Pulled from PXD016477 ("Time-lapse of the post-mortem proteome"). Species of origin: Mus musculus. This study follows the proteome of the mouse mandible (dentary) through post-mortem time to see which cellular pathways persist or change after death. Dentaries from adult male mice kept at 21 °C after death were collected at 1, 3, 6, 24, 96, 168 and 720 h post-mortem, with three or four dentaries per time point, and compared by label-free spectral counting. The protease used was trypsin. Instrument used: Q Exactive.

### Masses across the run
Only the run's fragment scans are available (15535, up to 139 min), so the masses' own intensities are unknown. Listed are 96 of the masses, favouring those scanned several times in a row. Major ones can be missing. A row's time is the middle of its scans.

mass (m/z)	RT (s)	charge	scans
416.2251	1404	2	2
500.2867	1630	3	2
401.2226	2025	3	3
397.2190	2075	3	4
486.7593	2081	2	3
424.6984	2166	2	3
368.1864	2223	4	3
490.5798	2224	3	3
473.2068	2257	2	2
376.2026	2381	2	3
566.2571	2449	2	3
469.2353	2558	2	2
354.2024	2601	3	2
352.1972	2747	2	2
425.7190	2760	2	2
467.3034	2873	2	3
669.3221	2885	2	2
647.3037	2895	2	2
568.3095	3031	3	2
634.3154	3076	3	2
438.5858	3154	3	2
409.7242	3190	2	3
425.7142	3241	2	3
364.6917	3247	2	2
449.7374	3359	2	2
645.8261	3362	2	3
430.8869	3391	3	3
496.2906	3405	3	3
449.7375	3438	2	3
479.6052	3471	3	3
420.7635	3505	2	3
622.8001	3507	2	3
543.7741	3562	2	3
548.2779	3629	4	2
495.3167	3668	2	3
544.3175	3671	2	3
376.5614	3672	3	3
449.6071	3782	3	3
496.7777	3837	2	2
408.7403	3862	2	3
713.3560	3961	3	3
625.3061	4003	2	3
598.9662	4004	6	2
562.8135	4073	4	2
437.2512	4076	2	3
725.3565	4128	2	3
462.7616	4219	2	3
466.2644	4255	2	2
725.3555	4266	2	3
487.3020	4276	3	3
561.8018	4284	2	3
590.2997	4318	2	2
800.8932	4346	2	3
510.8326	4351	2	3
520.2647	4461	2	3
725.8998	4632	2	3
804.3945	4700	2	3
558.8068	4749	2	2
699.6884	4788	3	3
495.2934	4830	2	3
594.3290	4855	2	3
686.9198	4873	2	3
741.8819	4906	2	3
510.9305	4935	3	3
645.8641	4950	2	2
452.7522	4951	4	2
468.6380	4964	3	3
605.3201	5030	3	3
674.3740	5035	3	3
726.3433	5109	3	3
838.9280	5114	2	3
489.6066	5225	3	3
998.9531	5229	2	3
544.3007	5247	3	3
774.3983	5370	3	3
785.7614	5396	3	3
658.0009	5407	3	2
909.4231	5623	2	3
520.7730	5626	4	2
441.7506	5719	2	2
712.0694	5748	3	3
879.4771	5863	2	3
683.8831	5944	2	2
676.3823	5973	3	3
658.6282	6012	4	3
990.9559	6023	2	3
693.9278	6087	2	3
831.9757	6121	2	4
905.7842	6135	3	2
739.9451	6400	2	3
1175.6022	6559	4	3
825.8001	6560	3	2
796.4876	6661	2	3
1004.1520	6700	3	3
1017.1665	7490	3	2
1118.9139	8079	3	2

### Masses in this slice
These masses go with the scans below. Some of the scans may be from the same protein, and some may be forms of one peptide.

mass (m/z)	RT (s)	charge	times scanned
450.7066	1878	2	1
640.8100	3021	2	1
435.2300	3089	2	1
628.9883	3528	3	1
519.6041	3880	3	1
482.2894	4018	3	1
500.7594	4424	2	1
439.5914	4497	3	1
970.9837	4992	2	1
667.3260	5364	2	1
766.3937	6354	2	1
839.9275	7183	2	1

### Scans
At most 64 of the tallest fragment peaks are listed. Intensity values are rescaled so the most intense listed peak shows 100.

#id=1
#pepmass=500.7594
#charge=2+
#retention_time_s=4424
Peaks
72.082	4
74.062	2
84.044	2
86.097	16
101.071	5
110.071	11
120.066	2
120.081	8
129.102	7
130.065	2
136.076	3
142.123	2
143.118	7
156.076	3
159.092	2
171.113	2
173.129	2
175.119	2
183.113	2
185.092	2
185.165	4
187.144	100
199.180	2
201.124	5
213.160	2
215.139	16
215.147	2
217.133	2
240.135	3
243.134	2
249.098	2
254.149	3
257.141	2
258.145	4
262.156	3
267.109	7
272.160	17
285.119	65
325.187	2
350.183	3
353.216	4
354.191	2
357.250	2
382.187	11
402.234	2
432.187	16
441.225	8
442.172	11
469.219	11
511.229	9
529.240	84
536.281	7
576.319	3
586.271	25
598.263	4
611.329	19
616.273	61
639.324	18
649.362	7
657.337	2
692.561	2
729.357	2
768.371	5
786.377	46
Peak identities:
* 285.12 = y2 +HE
* 432.19 = y3 +F
* 529.24 = y4 +P
* 616.27 = y5 +S
* 729.36 = y6 +I
* 786.38 = y7 +G
* 215.14 = b2 +TL
* 272.16 = b3 +G
* 267.11 = y2-H2O
* 511.23 = y4-H2O
* 598.26 = y5-H2O
* 768.37 = y7-H2O
* 441.23 = y8-H2O 2+
* 254.15 = b3-H2O
* 187.14 = a2
* 143.12 = internal LG-CO
* 171.11 = internal LG
* 173.13 = internal IS-CO
* 183.11 = internal IS-H2O
* 185.09 = internal SP
* 201.12 = internal IS
* 240.14 = internal GIS-H2O
* 258.15 = internal GIS
* 382.19 = internal PFH
* 469.22 = internal SPFH
* 84.04 = immonium E-H2O
* 86.10 = immonium L/I
* 110.07 = immonium H
* 120.08 = immonium F
Rank 1: TLGISPFHE - 99%
Protein: Transthyretin (Ttr, P07309)

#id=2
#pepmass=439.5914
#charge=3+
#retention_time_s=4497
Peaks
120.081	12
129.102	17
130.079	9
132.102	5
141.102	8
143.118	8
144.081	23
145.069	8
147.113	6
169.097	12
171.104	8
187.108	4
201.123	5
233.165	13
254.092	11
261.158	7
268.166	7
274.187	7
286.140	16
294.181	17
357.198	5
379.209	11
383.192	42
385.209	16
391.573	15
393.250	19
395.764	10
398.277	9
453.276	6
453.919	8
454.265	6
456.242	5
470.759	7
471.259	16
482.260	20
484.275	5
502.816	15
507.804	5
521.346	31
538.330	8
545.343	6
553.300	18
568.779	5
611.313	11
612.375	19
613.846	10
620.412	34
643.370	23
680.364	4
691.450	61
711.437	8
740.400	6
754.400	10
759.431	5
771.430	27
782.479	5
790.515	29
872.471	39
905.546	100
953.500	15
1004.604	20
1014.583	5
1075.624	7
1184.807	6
Peak identities:
* 147.11 = y1 +K
* 294.18 = y2 +F
* 393.25 = y3 +V
* 521.35 = y4 +K
* 620.41 = y5 +V
* 691.45 = y6 +A
* 790.52 = y7 +V
* 395.76 = y7 2+
* 905.55 = y8 +D
* 453.28 = y8 2+
* 1004.60 = y9 +V
* 502.82 = y9 2+
* 538.33 = y10 2+ +A
* 391.57 = y11 3+ +P
* 129.10 = y1-H2O
* 268.17 = internal PAV
* 286.14 = internal AVD
* 383.19 = internal PAVD
* 385.21 = internal AVDV
* 398.28 = internal VAVK
* 482.26 = internal PAVDV
* 553.30 = internal PAVDVA
* 120.08 = immonium F
Rank 1: GSPAVDVAVKVFK - 99%
Protein: Transthyretin (Ttr, P07309)

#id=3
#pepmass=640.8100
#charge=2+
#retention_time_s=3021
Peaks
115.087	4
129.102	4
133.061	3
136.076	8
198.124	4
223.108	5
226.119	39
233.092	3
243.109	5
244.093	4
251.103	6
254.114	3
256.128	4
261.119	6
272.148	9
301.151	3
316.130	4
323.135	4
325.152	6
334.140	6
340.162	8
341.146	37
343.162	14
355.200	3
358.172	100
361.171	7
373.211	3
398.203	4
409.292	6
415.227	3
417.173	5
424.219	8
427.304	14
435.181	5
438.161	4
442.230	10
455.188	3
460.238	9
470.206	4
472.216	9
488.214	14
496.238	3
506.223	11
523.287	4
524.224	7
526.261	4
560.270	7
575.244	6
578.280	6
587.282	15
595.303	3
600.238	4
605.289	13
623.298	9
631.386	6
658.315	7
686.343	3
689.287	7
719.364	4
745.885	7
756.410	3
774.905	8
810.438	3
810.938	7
Peak identities:
* 133.06 = y1 +N
* 261.12 = y2 +Q
* 358.17 = y3 +P
* 472.22 = y4 +N
* 658.32 = y6 +VS
* 251.10 = b2 +YS
* 623.30 = b6
* 243.11 = y2-H2O
* 244.09 = y2-NH3
* 340.16 = y3-H2O
* 341.15 = y3-NH3
* 455.19 = y4-NH3
* 233.09 = b2-H2O
* 334.14 = b3-H2O
* 506.22 = b5-H2O
* 605.29 = b6-H2O
* 223.11 = a2
* 198.12 = internal PQ-CO
* 226.12 = internal PQ
* 301.15 = internal VSN
* 361.17 = internal STTA
* 373.21 = internal TTAV
* 398.20 = internal VSNP
* 136.08 = immonium Y
Rank 1: YSTTAVVSNPQN - 99%
Protein: Transthyretin (Ttr, P07309)

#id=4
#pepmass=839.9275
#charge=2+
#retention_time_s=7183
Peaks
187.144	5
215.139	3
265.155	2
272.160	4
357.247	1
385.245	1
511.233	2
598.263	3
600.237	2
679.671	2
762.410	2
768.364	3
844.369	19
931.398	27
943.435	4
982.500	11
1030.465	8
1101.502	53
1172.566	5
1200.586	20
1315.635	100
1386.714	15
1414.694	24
Peak identities:
* 265.16 = y2 +VF
* 215.14 = b2 +TL
* 272.16 = b3 +G
* 385.25 = b4 +I
* 982.50 = b9
* 1315.64 = b12 +FAD
* 1414.69 = b13 +V
* 187.14 = a2
* 357.25 = a4
* 1386.71 = a13
* 511.23 = internal PFHE
Rank 1: TLGISPFHEFADVVF - 99%
Protein: Transthyretin (Ttr, P07309)

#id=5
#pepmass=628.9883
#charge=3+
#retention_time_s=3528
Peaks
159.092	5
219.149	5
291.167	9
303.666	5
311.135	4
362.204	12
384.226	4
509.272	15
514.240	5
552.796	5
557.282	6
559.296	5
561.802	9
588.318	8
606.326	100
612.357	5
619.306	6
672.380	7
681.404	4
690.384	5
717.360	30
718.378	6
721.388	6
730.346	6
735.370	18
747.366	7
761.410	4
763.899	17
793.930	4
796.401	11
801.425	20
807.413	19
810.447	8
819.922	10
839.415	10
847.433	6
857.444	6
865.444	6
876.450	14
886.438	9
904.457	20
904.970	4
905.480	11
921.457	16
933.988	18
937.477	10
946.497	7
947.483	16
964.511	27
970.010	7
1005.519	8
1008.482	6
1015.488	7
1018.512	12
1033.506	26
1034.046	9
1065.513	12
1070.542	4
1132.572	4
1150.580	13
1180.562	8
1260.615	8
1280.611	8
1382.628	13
Peak identities:
* 291.17 = y3 +SGK
* 362.20 = y4 +A
* 509.27 = y5 +F
* 606.33 = y6 +P
* 303.67 = y6 2+
* 735.37 = y7 +E
* 921.46 = y8 +W
* 1008.48 = y9 +S
* 1065.51 = y10 +G
* 1382.63 = y13 +TSE
* 964.51 = b9
* 1150.58 = b10 +W
* 588.32 = y6-H2O
* 717.36 = y7-H2O
* 946.50 = b9-H2O
* 947.48 = b9-NH3
* 1132.57 = b10-H2O
* 219.15 = a2
* 159.09 = immonium W
Rank 1: VFKKTSEGSWEPFASGK - 99%
Protein: Transthyretin (Ttr, P07309)

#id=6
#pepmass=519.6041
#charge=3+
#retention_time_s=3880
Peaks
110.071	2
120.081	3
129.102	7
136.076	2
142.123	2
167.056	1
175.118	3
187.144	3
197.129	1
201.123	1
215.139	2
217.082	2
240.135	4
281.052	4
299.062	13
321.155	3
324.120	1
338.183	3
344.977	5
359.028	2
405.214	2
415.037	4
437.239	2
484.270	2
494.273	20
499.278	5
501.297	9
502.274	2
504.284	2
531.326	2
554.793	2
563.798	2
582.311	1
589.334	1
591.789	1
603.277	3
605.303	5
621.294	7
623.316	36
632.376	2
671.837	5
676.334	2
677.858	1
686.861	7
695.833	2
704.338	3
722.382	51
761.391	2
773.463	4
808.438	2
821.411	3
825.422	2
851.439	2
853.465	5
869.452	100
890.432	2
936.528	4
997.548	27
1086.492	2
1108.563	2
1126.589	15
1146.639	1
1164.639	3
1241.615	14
Peak identities:
* 175.12 = y1 +R
* 338.18 = y2 +Y
* 494.27 = y4 +GV
* 623.32 = y5 +E
* 722.38 = y6 +V
* 869.45 = y7 +F
* 997.55 = y8 +K
* 499.28 = y8 2+
* 1126.59 = y9 +E
* 563.80 = y9 2+
* 1241.62 = y10 +D
* 671.84 = y11 2+ +T
* 215.14 = b2 +LT
* 321.16 = y2-NH3
* 605.30 = y5-H2O
* 851.44 = y7-H2O
* 554.79 = y9-H2O 2+
* 197.13 = b2-H2O
* 187.14 = a2
* 217.08 = internal TD
* 405.21 = internal EKF
* 504.28 = internal EKFV
* 120.08 = immonium F
* 136.08 = immonium Y
Rank 1: LTTDEKFVEGVYR - 99%
Protein: Transthyretin (Ttr, P07309)

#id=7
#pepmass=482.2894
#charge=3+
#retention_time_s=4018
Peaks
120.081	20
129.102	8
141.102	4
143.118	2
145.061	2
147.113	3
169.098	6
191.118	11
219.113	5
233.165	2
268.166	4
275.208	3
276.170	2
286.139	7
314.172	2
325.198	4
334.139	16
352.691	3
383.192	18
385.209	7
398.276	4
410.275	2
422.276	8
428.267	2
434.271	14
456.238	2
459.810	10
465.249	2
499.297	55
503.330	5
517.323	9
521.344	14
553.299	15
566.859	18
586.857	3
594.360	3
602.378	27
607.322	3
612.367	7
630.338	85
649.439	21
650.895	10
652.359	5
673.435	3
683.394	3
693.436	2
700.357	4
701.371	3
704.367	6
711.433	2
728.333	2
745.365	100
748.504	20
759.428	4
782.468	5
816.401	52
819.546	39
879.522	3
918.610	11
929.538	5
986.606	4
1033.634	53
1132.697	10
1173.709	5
Compared with scan 2, the neutral mass is about 128.09 Da heavier. Recurring here: scan 2's y1. Moved by the same mass: that scan's y2 to 422.28 (y3 here), y3 to 521.34 (y4 here), y4 to 649.44 (y5 here), y5 to 748.50 (y6 here), y6 to 819.55 (y7 here).
Peak identities:
* 147.11 = y1 +K
* 275.21 = y2 +K
* 422.28 = y3 +F
* 521.34 = y4 +V
* 649.44 = y5 +K
* 748.50 = y6 +V
* 819.55 = y7 +A
* 410.28 = y7 2+
* 918.61 = y8 +V
* 459.81 = y8 2+
* 1033.63 = y9 +D
* 517.32 = y9 2+
* 1132.70 = y10 +V
* 566.86 = y10 2+
* 602.38 = y11 2+ +A
* 650.90 = y12 2+ +P
* 434.27 = y12 3+
* 145.06 = b2 +GS
* 129.10 = y1-H2O
* 503.33 = y4-H2O
* 268.17 = internal PAV
* 286.14 = internal AVD
* 314.17 = internal VDV
* 383.19 = internal PAVD
* 385.21 = internal AVDV
* 398.28 = internal VAVK
* 553.30 = internal PAVDVA
* 120.08 = immonium F
Rank 1: GSPAVDVAVKVFKK - 99%
Protein: Transthyretin (Ttr, P07309)

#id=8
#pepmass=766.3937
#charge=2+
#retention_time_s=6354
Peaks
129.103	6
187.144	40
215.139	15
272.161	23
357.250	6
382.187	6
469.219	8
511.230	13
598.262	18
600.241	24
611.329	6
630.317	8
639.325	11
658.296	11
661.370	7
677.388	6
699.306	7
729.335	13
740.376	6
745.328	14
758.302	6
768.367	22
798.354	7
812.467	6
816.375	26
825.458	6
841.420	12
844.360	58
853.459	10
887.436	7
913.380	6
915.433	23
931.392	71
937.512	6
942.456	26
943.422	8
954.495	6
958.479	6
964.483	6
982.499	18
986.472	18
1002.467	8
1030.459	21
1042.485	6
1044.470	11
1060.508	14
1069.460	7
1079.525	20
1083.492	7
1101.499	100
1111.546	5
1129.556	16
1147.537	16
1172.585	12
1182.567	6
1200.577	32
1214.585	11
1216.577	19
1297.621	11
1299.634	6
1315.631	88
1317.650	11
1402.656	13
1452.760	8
Compared with scan 4, the neutral mass is about 147.07 Da lighter. Recurring here: scan 4's b2, b3, b9 and b12.
Peak identities:
* 1060.51 = y9
* 1147.54 = y10 +S
* 1317.65 = y12 +GI
* 215.14 = b2 +TL
* 272.16 = b3 +G
* 853.46 = b8
* 982.50 = b9 +E
* 1129.56 = b10 +F
* 1315.63 = b12 +AD
* 1042.49 = y9-H2O
* 1299.63 = y12-H2O
* 964.48 = b9-H2O
* 1111.55 = b10-H2O
* 1297.62 = b12-H2O
* 187.14 = a2
* 825.46 = a8
* 382.19 = internal PFH
* 469.22 = internal SPFH
* 511.23 = internal PFHE
* 658.30 = internal PFHEF
* 729.34 = internal PFHEFA
Rank 1: TLGISPFHEFADVV - 99%
Protein: Transthyretin (Ttr, P07309)

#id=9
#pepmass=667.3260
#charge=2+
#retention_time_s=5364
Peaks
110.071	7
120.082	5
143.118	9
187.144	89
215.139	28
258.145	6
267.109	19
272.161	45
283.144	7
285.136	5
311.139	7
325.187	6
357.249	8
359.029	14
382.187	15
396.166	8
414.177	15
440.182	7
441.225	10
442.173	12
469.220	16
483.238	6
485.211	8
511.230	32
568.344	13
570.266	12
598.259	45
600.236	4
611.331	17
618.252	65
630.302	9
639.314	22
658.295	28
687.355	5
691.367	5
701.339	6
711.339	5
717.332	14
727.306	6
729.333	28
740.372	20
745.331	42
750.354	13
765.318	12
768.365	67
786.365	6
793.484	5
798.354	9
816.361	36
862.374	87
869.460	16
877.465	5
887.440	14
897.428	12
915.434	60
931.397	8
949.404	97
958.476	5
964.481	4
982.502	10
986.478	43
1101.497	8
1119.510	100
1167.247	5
Relative to scan 8, the neutral mass is about 198.14 Da lighter. The peaks in common include scan 8's b2, b3 and b9. Shifted by that mass: scan 8's y9 to 862.37 (y7 here), y10 to 949.40 (y8 here), y12 to 1119.51 (y10 here).
Peak identities:
* 618.25 = y5
* 765.32 = y6 +F
* 862.37 = y7 +P
* 949.40 = y8 +S
* 1119.51 = y10 +GI
* 215.14 = b2 +TL
* 272.16 = b3 +G
* 982.50 = b9
* 600.24 = y5-H2O
* 931.40 = y8-H2O
* 1101.50 = y10-H2O
* 964.48 = b9-H2O
* 187.14 = a2
* 258.15 = internal GIS
* 267.11 = internal HE
* 285.14 = internal FH
* 382.19 = internal PFH
* 396.17 = internal FHE-H2O
* 414.18 = internal FHE
* 469.22 = internal SPFH
* 485.21 = internal HEFA
* 511.23 = internal PFHE
* 658.30 = internal PFHEF
* 729.33 = internal PFHEFA
* 110.07 = immonium H
* 120.08 = immonium F
Rank 1: TLGISPFHEFAD - 99%
Protein: Transthyretin (Ttr, P07309)

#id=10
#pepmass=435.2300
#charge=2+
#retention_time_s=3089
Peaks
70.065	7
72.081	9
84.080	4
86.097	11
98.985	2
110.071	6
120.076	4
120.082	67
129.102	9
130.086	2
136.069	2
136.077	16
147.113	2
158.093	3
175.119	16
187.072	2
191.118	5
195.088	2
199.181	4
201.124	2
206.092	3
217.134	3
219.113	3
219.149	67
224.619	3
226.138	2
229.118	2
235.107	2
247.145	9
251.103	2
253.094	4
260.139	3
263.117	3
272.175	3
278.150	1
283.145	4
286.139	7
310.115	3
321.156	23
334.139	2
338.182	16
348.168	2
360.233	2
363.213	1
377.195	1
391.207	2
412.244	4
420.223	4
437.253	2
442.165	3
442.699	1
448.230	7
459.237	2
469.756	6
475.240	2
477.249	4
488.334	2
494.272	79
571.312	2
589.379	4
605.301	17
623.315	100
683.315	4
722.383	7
Against scan 6, the neutral mass is about 687.35 Da lighter. The peaks in common include scan 6's y1, y2, y4, y5 and y6.
Peak identities:
* 175.12 = y1 +R
* 338.18 = y2 +Y
* 437.25 = y3 +V
* 494.27 = y4 +G
* 623.32 = y5 +E
* 722.38 = y6 +V
* 247.15 = b2 +FV
* 158.09 = y1-NH3
* 321.16 = y2-NH3
* 420.22 = y3-NH3
* 477.25 = y4-NH3
* 605.30 = y5-H2O
* 219.15 = a2
* 187.07 = internal EG
* 201.12 = internal VE-CO
* 229.12 = internal VE
* 286.14 = internal VEG
* 72.08 = immonium V
* 120.08 = immonium F
* 136.08 = immonium Y
Rank 1: FVEGVYR - 99%
Protein: Transthyretin (Ttr, P07309)

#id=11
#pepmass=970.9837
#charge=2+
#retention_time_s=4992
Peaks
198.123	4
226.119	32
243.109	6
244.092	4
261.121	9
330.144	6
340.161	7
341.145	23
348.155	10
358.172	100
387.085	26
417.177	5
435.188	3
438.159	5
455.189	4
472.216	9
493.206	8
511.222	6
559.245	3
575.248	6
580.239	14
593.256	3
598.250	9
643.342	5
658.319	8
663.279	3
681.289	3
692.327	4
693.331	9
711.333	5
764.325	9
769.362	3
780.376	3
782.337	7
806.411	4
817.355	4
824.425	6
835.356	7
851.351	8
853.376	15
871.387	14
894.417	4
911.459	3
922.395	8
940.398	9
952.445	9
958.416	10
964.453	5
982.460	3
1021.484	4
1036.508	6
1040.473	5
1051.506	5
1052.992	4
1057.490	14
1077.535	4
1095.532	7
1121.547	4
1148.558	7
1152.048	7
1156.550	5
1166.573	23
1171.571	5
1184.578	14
Relative to scan 3, this peptide measures about 660.35 Da heavier. Shared peaks include scan 3's y2, y3, y4 and y6. Shifted by that mass: scan 3's b2 to 911.46 (b8 here).
Peak identities:
* 261.12 = y2 +QN
* 358.17 = y3 +P
* 472.22 = y4 +N
* 559.25 = y5 +S
* 658.32 = y6 +V
* 824.43 = b7
* 911.46 = b8 +S
* 1184.58 = b11 +TTA
* 243.11 = y2-H2O
* 244.09 = y2-NH3
* 340.16 = y3-H2O
* 341.15 = y3-NH3
* 455.19 = y4-NH3
* 643.34 = b6-H2O
* 806.41 = b7-H2O
* 1095.53 = b10-H2O
* 1166.57 = b11-H2O
* 330.14 = internal SPY-H2O
* 348.16 = internal SPY
* 435.19 = internal SPYS
* 511.22 = internal PYSY
* 598.25 = internal PYSYS
Rank 1: LLSPYSYSTTAVVSNPQN - 90%
Protein: Transthyretin (Ttr, P07309)

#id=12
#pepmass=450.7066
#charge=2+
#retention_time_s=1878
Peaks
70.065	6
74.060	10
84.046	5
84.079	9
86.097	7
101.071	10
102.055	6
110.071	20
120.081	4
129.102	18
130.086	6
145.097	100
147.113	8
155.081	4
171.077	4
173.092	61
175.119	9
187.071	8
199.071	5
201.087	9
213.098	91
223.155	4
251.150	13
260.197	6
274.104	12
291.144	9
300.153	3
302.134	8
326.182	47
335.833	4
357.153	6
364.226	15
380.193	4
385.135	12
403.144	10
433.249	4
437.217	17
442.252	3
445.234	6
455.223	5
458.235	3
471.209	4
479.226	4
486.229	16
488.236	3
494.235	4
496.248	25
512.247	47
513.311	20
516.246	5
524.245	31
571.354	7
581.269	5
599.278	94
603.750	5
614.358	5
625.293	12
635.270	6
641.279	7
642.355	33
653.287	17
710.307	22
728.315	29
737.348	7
Peak identities:
* 213.10 = y2 +HG
* 326.18 = y3 +L
* 455.22 = y4 +E
* 512.25 = y5 +G
* 599.28 = y6 +S
* 728.32 = y7 +E
* 173.09 = b2 +TA
* 302.13 = b3 +E
* 437.22 = y4-H2O
* 494.24 = y5-H2O
* 581.27 = y6-H2O
* 710.31 = y7-H2O
* 155.08 = b2-H2O
* 74.06 = a1
* 145.10 = a2
* 187.07 = internal GE
* 201.09 = internal AE
* 223.16 = internal LH-CO
* 251.15 = internal LH
* 274.10 = internal ESG
* 300.15 = internal GEL
* 380.19 = internal ELH
* 403.14 = internal ESGE
* 86.10 = immonium L/I
* 102.06 = immonium E
* 110.07 = immonium H
Rank 1: TAESGELHG - 99%
Protein: Transthyretin (Ttr, P07309)

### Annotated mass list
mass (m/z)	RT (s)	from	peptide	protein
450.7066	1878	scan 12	TAESGELHG	Ttr
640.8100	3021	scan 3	YSTTAVVSNPQN	Ttr
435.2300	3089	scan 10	FVEGVYR	Ttr
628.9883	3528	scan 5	VFKKTSEGSWEPFASGK	Ttr
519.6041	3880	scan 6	LTTDEKFVEGVYR	Ttr
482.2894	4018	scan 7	GSPAVDVAVKVFKK	Ttr
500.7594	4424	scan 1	TLGISPFHE	Ttr
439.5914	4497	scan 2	GSPAVDVAVKVFK	Ttr
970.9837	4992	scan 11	LLSPYSYSTTAVVSNPQN	Ttr
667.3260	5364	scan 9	TLGISPFHEFAD	Ttr
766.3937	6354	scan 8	TLGISPFHEFADVV	Ttr
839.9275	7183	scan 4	TLGISPFHEFADVVF	Ttr

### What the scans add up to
- Scans 1, 2, 3, 4, 5, 6, 7, 8, 9, 10, 11 and 12: 12 peptides of Transthyretin (Ttr, P07309). These scans cover residues 42-90, 101-115 and 130-147 of its 147 residues.